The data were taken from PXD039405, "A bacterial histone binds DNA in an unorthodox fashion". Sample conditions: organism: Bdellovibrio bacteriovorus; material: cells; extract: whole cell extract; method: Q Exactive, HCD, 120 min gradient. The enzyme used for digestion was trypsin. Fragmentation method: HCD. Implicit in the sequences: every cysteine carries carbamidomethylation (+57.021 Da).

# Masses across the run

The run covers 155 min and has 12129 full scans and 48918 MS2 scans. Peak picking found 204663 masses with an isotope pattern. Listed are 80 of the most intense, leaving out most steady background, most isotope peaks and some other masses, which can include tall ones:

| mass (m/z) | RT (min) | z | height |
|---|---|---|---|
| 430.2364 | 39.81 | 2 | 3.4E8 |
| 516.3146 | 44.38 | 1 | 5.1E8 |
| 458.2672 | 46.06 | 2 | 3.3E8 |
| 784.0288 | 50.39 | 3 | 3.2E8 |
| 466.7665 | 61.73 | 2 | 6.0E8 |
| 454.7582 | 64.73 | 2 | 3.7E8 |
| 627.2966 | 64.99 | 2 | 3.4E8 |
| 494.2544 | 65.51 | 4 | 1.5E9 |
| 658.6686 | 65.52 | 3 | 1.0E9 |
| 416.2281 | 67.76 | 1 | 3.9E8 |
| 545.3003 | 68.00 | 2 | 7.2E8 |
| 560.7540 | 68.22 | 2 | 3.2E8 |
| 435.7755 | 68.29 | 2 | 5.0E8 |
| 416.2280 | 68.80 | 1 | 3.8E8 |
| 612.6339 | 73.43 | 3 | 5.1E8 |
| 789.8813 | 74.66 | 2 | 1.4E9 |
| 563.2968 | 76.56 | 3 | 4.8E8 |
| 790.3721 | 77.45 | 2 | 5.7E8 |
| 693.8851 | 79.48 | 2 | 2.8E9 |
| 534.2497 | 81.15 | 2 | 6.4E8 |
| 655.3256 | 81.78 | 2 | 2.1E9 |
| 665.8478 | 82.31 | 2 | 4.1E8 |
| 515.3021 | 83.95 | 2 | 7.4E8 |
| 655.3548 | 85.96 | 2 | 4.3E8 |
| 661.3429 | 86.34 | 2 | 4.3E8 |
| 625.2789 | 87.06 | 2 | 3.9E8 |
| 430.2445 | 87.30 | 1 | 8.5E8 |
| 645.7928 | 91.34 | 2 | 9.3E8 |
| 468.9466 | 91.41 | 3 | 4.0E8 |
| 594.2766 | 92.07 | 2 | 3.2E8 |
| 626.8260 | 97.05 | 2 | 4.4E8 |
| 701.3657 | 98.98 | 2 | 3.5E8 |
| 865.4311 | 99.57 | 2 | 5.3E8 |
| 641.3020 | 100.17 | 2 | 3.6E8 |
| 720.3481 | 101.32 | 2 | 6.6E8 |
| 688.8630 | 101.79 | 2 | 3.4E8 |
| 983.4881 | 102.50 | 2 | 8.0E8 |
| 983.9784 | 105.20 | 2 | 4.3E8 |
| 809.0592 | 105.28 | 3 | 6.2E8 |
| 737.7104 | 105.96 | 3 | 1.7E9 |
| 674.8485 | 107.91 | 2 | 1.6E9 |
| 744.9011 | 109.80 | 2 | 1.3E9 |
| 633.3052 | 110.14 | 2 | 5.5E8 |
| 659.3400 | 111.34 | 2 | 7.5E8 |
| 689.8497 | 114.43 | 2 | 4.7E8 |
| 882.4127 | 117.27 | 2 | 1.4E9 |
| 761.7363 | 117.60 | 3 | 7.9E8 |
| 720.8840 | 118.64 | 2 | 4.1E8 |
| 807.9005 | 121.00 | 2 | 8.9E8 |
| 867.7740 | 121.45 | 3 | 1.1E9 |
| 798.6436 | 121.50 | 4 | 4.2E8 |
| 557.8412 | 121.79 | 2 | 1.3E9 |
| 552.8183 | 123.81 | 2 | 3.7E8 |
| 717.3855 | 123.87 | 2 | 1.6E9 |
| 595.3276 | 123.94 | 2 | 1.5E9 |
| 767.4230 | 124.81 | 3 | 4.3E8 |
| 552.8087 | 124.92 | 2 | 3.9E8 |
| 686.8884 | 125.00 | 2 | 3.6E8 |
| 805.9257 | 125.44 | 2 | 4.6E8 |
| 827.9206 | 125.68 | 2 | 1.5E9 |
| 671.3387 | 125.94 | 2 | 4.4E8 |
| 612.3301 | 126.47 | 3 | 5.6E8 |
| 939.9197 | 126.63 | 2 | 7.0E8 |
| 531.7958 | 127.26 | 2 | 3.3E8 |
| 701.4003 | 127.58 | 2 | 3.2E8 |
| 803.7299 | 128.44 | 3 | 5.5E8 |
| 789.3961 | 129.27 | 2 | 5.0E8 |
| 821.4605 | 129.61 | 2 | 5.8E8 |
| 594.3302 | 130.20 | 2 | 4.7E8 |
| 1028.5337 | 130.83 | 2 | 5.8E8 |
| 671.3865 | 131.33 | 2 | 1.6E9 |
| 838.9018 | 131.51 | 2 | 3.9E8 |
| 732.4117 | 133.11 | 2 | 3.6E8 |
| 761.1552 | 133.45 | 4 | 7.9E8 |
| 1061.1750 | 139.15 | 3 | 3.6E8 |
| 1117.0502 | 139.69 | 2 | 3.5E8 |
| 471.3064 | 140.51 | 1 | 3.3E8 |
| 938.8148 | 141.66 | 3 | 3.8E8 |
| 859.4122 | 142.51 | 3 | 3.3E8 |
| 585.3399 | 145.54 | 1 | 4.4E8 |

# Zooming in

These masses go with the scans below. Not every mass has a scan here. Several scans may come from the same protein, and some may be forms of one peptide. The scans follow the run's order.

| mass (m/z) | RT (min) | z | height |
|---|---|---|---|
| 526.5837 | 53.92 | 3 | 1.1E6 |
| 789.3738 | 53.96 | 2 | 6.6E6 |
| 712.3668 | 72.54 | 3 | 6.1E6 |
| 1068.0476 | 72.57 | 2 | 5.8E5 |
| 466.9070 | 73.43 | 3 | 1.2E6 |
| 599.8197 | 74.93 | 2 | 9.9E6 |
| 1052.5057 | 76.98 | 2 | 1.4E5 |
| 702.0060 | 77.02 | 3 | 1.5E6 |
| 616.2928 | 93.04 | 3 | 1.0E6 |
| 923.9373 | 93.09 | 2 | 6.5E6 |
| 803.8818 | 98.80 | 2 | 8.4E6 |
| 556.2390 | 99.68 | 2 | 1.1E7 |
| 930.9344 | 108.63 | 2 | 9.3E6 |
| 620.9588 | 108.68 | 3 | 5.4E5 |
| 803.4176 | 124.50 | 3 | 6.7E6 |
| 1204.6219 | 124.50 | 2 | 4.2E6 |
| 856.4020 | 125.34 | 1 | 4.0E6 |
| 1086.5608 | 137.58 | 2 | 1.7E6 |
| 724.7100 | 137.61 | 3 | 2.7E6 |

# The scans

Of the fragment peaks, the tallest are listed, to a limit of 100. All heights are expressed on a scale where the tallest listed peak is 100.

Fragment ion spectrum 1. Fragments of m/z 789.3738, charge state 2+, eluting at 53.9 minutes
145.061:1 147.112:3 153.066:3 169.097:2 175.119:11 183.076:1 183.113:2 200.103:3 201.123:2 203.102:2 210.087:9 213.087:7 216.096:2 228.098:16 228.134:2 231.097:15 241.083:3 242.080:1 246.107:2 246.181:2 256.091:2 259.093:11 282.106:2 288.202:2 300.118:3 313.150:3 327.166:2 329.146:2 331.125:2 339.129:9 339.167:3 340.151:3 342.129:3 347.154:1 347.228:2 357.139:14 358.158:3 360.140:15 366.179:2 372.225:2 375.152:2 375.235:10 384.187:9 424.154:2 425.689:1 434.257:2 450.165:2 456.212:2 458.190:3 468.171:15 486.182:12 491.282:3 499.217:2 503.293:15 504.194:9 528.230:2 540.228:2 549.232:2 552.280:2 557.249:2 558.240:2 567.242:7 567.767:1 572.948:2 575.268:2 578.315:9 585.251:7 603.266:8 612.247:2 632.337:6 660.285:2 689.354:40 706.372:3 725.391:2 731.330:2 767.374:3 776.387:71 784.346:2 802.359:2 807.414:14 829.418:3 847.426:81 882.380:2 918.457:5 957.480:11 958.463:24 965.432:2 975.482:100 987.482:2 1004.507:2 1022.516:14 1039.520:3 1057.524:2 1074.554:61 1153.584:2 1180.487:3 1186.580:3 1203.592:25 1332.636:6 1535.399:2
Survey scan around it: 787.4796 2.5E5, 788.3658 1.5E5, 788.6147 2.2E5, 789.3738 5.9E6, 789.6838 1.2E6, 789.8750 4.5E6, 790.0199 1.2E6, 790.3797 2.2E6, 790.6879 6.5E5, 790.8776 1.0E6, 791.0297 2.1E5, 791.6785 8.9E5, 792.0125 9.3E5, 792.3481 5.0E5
Peptide: GSTEEVQASGEQSLR - very high, 99%
From: Protein containing CheY-like receiver (Bd2469, Q6MKD1)
Interpreted peaks:
mz,ion
145.061,b2+
175.119,y1+
183.113,SL-H2O internal
200.103,QA internal
201.123,SL internal
203.102,TE-CO internal
213.087,TE-H2O internal
216.096,QS internal
228.098,b3-H2O+
228.134,VQ internal
231.097,TE internal
241.083,EE-H2O internal
246.107,b3+
259.093,EE internal
288.202,y2+
340.151,EEV-H2O internal
342.129,TEE-H2O internal
347.154,a4+
357.139,b4-H2O+
358.158,EEV internal
360.140,TEE internal
375.152,b4+
375.235,y3+
486.182,b5-H2O+
503.293,y4+
504.194,b5+
575.268,a6+
585.251,b6-H2O+
603.266,b6+
632.337,y5+
689.354,y6+
731.330,b7+
776.387,y7+
784.346,b8-H2O+
802.359,b8+
829.418,y8-H2O+
847.426,y8+
957.480,y9-H2O+
958.463,y9-NH3+
975.482,y9+
1057.524,y10-NH3+
1074.554,y10+
1186.580,y11-NH3+
1203.592,y11+
1332.636,y12+

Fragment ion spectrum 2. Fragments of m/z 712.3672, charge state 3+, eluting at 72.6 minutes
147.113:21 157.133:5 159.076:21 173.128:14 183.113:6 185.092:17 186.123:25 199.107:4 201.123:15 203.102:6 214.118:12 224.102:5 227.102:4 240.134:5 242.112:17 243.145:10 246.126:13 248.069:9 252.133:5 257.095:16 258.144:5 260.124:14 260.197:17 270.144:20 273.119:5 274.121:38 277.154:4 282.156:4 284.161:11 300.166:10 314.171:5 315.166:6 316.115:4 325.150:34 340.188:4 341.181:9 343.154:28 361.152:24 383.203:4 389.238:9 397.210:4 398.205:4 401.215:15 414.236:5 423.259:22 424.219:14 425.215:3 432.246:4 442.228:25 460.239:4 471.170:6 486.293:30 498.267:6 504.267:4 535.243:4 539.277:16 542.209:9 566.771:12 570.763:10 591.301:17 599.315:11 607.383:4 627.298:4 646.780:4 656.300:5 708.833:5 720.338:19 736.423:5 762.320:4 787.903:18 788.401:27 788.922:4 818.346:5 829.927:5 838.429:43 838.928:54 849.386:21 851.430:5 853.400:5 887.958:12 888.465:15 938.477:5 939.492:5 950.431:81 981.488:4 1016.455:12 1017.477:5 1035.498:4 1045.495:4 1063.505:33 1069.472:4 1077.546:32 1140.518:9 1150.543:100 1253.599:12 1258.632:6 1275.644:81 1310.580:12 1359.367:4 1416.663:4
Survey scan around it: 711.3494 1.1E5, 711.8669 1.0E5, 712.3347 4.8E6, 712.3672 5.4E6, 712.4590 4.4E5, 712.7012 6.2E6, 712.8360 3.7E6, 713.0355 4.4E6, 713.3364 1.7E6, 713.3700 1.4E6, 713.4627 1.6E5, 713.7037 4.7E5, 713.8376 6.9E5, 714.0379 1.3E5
Peptide: TGTTVTGGGKPTPEDEAIYIK - very high, 99%
From: Protein containing CheY-like receiver (Bd2469, Q6MKD1)
Interpreted peaks:
mz,ion
147.113,y1+
159.076,b2+
240.134,VTG-H2O internal
242.112,b3-H2O+
243.145,GGK internal
258.144,VTG internal
260.124,b3+
260.197,y2+
273.119,TGGG internal
300.166,GGGK internal
314.171,EAI internal
315.166,VTGG internal
316.115,DEA internal
423.259,y3+
432.246,a5+
442.228,b5-H2O+
460.239,b5+
471.170,PEDE internal
539.277,y9++
542.209,PEDEA internal
607.383,y5+
736.423,y6+
787.903,y15++
788.401,y15++ M+1
838.429,y16++
838.928,y16++ M+1
887.958,y17++
888.465,y17++ M+1
938.477,y18++
939.492,b11-H2O+
1077.546,y9+
1258.632,y11-NH3+
1275.644,y11+
Probable second peptide in the scan: ICSITEESDLEK (2+, m/z 712.33): b2+ 274.121, b3+ 361.152, y3+ 389.238, y4+ 504.267, y5+ 591.301, y6+ 720.338, y7+ 849.386, y8+ 950.431, y10+ 1150.543, y11+ 1310.580

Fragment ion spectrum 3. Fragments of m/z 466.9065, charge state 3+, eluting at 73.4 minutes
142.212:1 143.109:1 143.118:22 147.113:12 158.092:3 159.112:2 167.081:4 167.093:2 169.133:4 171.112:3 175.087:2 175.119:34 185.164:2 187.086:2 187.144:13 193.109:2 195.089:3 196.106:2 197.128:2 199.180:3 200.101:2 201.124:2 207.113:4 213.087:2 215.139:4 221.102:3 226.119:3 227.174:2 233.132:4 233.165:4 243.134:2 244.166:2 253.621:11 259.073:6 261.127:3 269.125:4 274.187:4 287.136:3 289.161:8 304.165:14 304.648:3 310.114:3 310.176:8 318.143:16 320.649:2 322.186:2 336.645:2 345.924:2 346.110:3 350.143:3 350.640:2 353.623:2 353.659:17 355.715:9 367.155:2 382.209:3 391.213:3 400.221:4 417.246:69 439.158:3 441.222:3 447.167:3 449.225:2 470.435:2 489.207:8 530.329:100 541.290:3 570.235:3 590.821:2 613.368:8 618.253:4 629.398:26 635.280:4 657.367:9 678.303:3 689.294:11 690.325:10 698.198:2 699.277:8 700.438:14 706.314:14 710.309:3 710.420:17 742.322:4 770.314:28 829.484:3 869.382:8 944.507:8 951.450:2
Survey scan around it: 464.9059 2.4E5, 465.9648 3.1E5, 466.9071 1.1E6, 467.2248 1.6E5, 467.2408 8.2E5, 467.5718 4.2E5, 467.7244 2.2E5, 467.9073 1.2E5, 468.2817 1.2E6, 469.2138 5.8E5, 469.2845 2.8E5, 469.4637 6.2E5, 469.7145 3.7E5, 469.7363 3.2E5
Peptide: M(+15.99)LGHDEAVLLER - very high, 99%
From: Protein containing CheY-like receiver (Bd2469, Q6MKD1)
Interpreted peaks:
mz,ion
143.118,LG-CO internal
158.092,y1-NH3+
167.093,GH-CO internal
171.112,LG internal
175.119,y1+
195.089,GH internal
197.128,b2-CH4SO+
199.180,LL-CO internal
215.139,LE-CO internal
227.174,LL internal
233.132,a2+
243.134,LE internal
261.127,b2+
287.136,y2-NH3+
304.165,y2+
310.114,GHD internal
350.143,b6++
400.221,y3-NH3+
417.246,y3+
439.158,GHDE internal
530.329,y4+
541.290,y9++
570.235,b5+
629.398,y5+
635.280,b6-CH4SO+
699.277,b6+
700.438,y6+
706.314,b7-CH4SO+
742.322,a7+
770.314,b7+
829.484,y7+
869.382,b8+
944.507,y8+

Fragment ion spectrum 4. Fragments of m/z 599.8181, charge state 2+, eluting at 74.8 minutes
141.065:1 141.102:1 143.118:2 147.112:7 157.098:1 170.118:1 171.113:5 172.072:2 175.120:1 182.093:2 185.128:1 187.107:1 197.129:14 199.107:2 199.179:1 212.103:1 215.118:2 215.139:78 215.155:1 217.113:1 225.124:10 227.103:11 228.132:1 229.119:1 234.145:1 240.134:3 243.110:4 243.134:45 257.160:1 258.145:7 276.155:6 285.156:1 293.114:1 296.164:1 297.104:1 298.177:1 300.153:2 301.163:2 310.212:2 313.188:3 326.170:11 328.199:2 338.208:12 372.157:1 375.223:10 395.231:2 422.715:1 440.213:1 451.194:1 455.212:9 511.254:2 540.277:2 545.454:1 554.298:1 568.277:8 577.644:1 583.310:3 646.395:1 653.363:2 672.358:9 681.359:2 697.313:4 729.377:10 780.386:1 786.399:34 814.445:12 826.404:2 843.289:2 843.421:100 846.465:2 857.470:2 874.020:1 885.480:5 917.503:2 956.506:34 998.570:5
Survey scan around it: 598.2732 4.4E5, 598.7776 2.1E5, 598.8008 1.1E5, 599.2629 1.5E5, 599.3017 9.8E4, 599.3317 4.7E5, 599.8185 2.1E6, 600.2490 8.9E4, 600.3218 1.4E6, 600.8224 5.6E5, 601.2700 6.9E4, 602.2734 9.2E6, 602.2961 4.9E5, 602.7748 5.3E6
Peptide: ELLGGGAPEVEK - very high, 99%
From: Protein containing CheY-like receiver (Bd2469, Q6MKD1)
Interpreted peaks:
mz,ion
143.118,LG-CO internal
147.112,y1+
171.113,LG internal
172.072,GGG internal
199.107,PE-CO internal
215.139,a2+
225.124,b2-H2O+
227.103,PE internal
228.132,LGG internal
229.119,EV internal
243.110,GGGA internal
243.134,b2+
258.145,y2-H2O+
276.155,y2+
285.156,LGGG internal
326.170,PEV internal
338.208,b3-H2O+
375.223,y3+
395.231,b4-H2O+
455.212,PEVE internal
583.310,y5-H2O+
672.358,y6+
729.377,y7+
786.399,y8+
843.421,y9+
956.506,y10+

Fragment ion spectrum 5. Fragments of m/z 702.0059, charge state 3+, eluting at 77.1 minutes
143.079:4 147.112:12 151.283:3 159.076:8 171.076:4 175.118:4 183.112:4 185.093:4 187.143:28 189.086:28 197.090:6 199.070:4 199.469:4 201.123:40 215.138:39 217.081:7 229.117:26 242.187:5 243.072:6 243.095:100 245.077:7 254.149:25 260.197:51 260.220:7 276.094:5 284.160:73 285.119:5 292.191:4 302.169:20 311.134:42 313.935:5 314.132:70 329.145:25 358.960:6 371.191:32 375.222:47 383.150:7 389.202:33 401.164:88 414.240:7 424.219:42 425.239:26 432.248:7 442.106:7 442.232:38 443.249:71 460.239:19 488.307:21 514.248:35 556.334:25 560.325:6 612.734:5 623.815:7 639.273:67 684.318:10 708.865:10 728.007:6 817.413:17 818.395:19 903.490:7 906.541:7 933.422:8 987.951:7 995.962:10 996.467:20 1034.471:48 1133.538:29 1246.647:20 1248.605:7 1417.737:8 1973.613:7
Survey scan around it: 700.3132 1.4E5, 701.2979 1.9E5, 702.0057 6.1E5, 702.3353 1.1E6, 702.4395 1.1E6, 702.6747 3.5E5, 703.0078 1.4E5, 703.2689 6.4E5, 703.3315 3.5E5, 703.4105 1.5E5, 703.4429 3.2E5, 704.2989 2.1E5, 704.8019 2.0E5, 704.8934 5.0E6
Peptide: IDENSEGLLVTDEEQREK - very high, 99%
From: Protein containing CheY-like receiver (Bd2469, Q6MKD1)
Interpreted peaks:
mz,ion
147.112,y1+
201.123,a2+
229.117,b2+
414.240,y3-H2O+
623.815,y10++
708.865,y12++
818.395,y6+
933.422,y7+
995.962,y17++
996.467,y17++ M+1
1034.471,y8+
1133.538,y9+

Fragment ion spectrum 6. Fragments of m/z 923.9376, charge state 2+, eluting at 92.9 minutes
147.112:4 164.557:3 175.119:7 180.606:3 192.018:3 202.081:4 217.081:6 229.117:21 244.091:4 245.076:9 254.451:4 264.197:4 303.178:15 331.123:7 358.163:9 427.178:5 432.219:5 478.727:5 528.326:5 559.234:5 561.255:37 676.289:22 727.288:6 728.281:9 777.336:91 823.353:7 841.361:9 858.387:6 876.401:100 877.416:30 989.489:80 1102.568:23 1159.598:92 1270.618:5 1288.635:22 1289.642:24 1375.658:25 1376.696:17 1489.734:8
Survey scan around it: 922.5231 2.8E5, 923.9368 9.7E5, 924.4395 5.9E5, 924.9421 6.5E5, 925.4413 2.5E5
Against scan 5, this peptide measures about 257.14 Da lighter. Recurring here: scan 5's b2+. Moved by the same mass: that scan's y6+ to 561.255 (y4+ here), y7+ to 676.289 (y5+ here), y8+ to 777.336 (y6+ here), y9+ to 876.401 (y7+ here).
Peptide: IDENSEGLLVTDEEQR - very high, 99%
From: Protein containing CheY-like receiver (Bd2469, Q6MKD1)
Interpreted peaks:
mz,ion
175.119,y1+
202.081,NS internal
217.081,SE internal
229.117,b2+
244.091,EN internal
245.076,DE internal
303.178,y2+
331.123,ENS internal
358.163,b3+
432.219,y3+
559.234,b5+
561.255,y4+
676.289,y5+
727.288,b7-H2O+
728.281,b7-NH3+
777.336,y6+
841.361,b8-NH3+
858.387,b8+
876.401,y7+
989.489,y8+
1102.568,y9+
1159.598,y10+
1270.618,y11-H2O+
1288.635,y11+
1289.642,y11+ M+1
1375.658,y12+
1489.734,y13+

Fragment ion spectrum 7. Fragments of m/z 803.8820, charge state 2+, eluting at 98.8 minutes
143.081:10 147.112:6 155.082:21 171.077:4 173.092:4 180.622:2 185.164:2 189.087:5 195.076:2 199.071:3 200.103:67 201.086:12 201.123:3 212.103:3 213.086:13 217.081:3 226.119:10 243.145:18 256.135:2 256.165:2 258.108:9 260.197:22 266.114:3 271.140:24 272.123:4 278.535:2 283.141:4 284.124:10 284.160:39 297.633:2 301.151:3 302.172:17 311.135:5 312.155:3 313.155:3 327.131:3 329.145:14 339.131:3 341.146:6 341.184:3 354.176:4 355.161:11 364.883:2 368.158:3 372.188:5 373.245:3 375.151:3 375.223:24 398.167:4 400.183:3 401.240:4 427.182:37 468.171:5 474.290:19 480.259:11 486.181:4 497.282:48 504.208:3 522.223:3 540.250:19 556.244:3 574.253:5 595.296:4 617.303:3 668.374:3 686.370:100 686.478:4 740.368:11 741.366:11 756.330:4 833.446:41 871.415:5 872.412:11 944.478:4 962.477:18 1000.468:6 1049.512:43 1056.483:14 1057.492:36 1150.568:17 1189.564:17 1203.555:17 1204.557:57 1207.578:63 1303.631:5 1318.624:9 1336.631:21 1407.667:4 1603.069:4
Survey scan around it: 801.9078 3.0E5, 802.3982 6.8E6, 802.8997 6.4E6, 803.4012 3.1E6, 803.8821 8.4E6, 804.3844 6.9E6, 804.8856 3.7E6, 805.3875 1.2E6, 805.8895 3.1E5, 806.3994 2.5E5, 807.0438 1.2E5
Peptide: GAAAEGTSEFPDVDLK - very high, 99%
From: Protein containing CheY-like receiver (Bd2469, Q6MKD1)
Interpreted peaks:
mz,ion
143.081,AA internal
147.112,y1+
173.092,AE-CO internal
199.071,SE-H2O internal
200.103,b3+
201.086,AE internal
213.086,PD internal
217.081,SE internal
243.145,a4+
258.108,AEG internal
260.197,y2+
271.140,b4+
272.123,AAE internal
312.155,PDV internal
329.145,AAEG internal
372.188,a5+
375.151,EGTS internal
375.223,y3+
400.183,b5+
427.182,PDVD internal
474.290,y4+
595.296,y11-H2O++
686.370,y6+
833.446,y7+
944.478,y8-H2O+
962.477,y8+
1049.512,y9+
1150.568,y10+
1189.564,y11-H2O+
1207.578,y11+
1318.624,y12-H2O+
1336.631,y12+
1407.667,y13+
Probable second peptide in the scan: TSLVFGQMNEPPGAR (2+, m/z 802.40): b2+ 189.087, b3+ 302.172, b4+ 401.240, y5+ 497.282, y7+ 740.368, y10+ 1056.483, y11+ 1203.555, b11+ 1204.557

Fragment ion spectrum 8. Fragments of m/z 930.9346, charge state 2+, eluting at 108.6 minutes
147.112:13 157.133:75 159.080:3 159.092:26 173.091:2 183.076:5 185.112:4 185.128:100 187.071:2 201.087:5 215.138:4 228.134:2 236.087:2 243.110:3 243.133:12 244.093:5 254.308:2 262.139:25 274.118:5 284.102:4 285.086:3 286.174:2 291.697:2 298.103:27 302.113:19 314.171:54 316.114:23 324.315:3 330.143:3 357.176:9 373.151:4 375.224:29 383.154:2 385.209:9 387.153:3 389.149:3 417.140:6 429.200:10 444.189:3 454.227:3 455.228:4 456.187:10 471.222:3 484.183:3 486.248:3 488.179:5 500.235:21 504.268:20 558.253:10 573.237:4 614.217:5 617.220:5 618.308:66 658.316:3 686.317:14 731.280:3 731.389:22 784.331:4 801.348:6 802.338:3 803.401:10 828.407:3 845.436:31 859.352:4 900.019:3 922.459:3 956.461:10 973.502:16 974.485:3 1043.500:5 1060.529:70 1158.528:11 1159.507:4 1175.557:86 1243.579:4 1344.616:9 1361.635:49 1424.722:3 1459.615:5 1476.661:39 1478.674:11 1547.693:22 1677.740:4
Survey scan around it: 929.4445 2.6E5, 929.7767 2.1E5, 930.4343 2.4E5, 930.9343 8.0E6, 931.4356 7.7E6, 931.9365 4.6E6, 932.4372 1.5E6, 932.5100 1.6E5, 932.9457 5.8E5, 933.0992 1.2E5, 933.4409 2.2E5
Peptide: ALEADWDSQNINELDK - very high, 99%
From: Protein containing CheY-like receiver (Bd2469, Q6MKD1)
Interpreted peaks:
mz,ion
147.112,y1+
157.133,a2+
159.092,Imm-W
173.091,EA-CO internal
183.076,EA-H2O internal
185.128,b2+
187.071,AD internal
201.087,EA internal
215.138,LE-CO internal
228.134,NI internal
243.110,QN internal
243.133,LE internal
244.093,NE internal
262.139,y2+
274.118,DW-CO internal
286.174,a3+
298.103,EAD-H2O internal
302.113,DW internal
314.171,b3+
316.114,EAD internal
330.143,SQN internal
357.176,INE internal
373.151,ADW internal
375.224,y3+
385.209,b4+
417.140,DWD internal
429.200,LEAD internal
471.222,NINE internal
486.248,y4-H2O+
488.179,ADWD internal
500.235,b5+
504.268,y4+
618.308,y5+
658.316,a6+
686.317,b6+
731.389,y6+
801.348,b7+
828.407,y7-NH3+
845.436,y7+
956.461,y8-NH3+
973.502,y8+
1043.500,y9-NH3+
1060.529,y9+
1158.528,y10-NH3+
1175.557,y10+
1344.616,y11-NH3+
1361.635,y11+
1459.615,y12-NH3+
1476.661,y12+
1547.693,y13+

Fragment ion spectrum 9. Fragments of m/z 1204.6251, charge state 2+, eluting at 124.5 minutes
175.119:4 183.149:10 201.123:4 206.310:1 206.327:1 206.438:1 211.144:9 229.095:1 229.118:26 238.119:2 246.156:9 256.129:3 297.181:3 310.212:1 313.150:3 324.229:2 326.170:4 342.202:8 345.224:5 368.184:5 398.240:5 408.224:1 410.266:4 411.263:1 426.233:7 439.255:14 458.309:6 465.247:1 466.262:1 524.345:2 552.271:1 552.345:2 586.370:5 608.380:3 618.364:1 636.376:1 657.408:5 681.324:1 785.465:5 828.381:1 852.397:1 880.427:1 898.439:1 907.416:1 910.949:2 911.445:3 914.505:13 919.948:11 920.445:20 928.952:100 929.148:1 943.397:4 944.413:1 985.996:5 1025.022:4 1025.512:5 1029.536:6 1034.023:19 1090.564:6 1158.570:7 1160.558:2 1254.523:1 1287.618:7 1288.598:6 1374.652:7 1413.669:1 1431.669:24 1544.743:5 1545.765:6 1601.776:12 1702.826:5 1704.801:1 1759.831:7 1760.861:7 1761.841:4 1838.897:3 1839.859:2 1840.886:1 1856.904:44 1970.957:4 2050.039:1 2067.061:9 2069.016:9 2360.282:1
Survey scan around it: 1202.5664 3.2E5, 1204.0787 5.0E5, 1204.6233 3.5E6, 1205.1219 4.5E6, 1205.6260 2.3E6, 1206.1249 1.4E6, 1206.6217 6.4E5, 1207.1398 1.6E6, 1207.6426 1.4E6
Peptide: VEIPLPGTGLGSEEDEQAQLVAR - very high, 99%
From: Protein containing CheY-like receiver (Bd2469, Q6MKD1)
Interpreted peaks:
mz,ion
175.119,y1+
183.149,IP-CO internal
201.123,a2+
211.144,IP internal
229.118,b2+
238.119,PGT-H2O internal
246.156,y2+
256.129,PGT internal
313.150,PGTG internal
324.229,IPL internal
342.202,b3+
345.224,y3+
411.263,a4+
426.233,PGTGL internal
439.255,b4+
458.309,y4+
524.345,a5+
552.345,b5+
586.370,y5+
657.408,y6+
785.465,y7+
880.427,y17++
914.505,y8+
919.948,y18-H2O++
920.445,y18-NH3++
928.952,y18++
1025.022,y20-H2O++
1025.512,y20-NH3++
1029.536,y9+
1034.023,y20++
1090.564,y21++
1158.570,y10+
1287.618,y11+
1374.652,y12+
1413.669,y13-H2O+
1431.669,y13+
1544.743,y14+
1601.776,y15+
1702.826,y16+
1759.831,y17+
1838.897,y18-H2O+
1839.859,y18-NH3+
1856.904,y18+
2067.061,y20+

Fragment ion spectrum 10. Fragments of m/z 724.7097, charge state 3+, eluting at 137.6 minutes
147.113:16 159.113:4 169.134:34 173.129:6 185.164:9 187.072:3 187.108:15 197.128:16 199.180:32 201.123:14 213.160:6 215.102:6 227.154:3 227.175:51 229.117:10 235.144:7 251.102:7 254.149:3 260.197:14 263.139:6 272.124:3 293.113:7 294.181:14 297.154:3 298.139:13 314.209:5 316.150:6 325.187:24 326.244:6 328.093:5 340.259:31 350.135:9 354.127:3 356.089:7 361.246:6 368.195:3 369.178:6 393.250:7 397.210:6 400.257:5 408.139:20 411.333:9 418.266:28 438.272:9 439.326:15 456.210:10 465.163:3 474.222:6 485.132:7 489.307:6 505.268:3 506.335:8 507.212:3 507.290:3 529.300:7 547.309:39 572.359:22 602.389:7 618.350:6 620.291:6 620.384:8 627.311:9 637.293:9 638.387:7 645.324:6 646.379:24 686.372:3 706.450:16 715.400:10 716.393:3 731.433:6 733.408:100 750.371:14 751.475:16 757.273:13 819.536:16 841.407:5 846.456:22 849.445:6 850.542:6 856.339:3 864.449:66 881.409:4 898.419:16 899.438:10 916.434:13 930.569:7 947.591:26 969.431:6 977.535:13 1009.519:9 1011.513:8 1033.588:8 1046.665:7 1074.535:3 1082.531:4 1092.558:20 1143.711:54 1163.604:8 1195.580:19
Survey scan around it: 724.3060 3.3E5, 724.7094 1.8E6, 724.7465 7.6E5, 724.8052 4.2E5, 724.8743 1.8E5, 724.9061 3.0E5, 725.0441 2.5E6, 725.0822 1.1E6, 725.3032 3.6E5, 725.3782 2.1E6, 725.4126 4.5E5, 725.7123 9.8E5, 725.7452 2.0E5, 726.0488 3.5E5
Peptide: ILLVYEDYADLMSVEGTLK - very high, 99%
From: Protein containing CheY-like receiver (Bd2469, Q6MKD1)
Interpreted peaks:
mz,ion
147.113,y1+
159.113,SV-CO internal
185.164,LV-CO internal
187.072,AD internal
187.108,SV internal
199.180,a2+
201.123,y4-NH3++
213.160,LV internal
227.175,b2+
229.117,DL internal
235.144,VY-CO internal
260.197,y2+
263.139,VY internal
293.113,YE internal
298.139,SVE-H2O internal
316.150,SVE internal
326.244,LLV internal
340.259,b3+
350.135,DYA internal
361.246,y3+
400.257,y4-H2O+
408.139,YED internal
411.333,a4+
418.266,y4+
439.326,b4+
465.163,DYAD internal
489.307,LLVY internal
505.268,LVYE internal
529.300,y5-H2O+
547.309,y5+
602.389,b5+
646.379,y6+
715.400,y7-H2O+
731.433,b6+
733.408,y7+
846.456,b7+
864.449,y8+
977.535,y9+
1009.519,b8+
1092.558,y10+
1163.604,y11+
1195.580,b10+
Probable second peptide in the scan: QSVATGTVDGIPVQLSLLVFK (3+, m/z 724.75): y2+ 294.181, y3+ 393.250, y4+ 506.335, b7+ 645.324, y6+ 706.450, y7+ 819.536, b10+ 916.434, y8+ 947.591, y9+ 1046.665, y10+ 1143.711

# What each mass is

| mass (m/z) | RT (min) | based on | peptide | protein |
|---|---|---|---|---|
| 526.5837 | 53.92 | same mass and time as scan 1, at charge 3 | GSTEEVQASGEQSLR | Protein containing CheY-like receiver (Q6MKD1) |
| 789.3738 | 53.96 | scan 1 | GSTEEVQASGEQSLR | Protein containing CheY-like receiver (Q6MKD1) |
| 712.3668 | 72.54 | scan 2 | TGTTVTGGGKPTPEDEAIYIK | Protein containing CheY-like receiver (Q6MKD1) |
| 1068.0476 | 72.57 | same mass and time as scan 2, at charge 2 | TGTTVTGGGKPTPEDEAIYIK | Protein containing CheY-like receiver (Q6MKD1) |
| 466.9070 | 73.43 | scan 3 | M(+15.99)LGHDEAVLLER | Protein containing CheY-like receiver (Q6MKD1) |
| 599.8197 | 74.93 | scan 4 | ELLGGGAPEVEK | Protein containing CheY-like receiver (Q6MKD1) |
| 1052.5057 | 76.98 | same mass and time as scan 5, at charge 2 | IDENSEGLLVTDEEQREK | Protein containing CheY-like receiver (Q6MKD1) |
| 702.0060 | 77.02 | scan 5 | IDENSEGLLVTDEEQREK | Protein containing CheY-like receiver (Q6MKD1) |
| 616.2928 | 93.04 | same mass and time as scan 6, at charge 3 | IDENSEGLLVTDEEQR | Protein containing CheY-like receiver (Q6MKD1) |
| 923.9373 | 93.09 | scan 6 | IDENSEGLLVTDEEQR | Protein containing CheY-like receiver (Q6MKD1) |
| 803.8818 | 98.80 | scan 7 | GAAAEGTSEFPDVDLK | Protein containing CheY-like receiver (Q6MKD1) |
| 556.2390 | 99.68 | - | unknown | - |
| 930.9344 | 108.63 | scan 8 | ALEADWDSQNINELDK | Protein containing CheY-like receiver (Q6MKD1) |
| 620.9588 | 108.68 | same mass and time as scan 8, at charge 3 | ALEADWDSQNINELDK | Protein containing CheY-like receiver (Q6MKD1) |
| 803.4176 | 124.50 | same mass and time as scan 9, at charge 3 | VEIPLPGTGLGSEEDEQAQLVAR | Protein containing CheY-like receiver (Q6MKD1) |
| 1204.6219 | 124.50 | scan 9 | VEIPLPGTGLGSEEDEQAQLVAR | Protein containing CheY-like receiver (Q6MKD1) |
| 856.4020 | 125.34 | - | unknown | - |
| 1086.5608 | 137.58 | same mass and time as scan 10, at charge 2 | ILLVYEDYADLMSVEGTLK | Protein containing CheY-like receiver (Q6MKD1) |
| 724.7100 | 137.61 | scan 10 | ILLVYEDYADLMSVEGTLK | Protein containing CheY-like receiver (Q6MKD1) |

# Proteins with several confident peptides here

- Scans 1, 2, 3, 4, 5, 6, 7, 8, 9 and 10: 10 peptides of Protein containing CheY-like receiver (Bd2469, Q6MKD1). These scans cover residues 4-22, 117-128, 141-176, 180-197, 214-229, 234-268 and 313-328 of its 340 residues.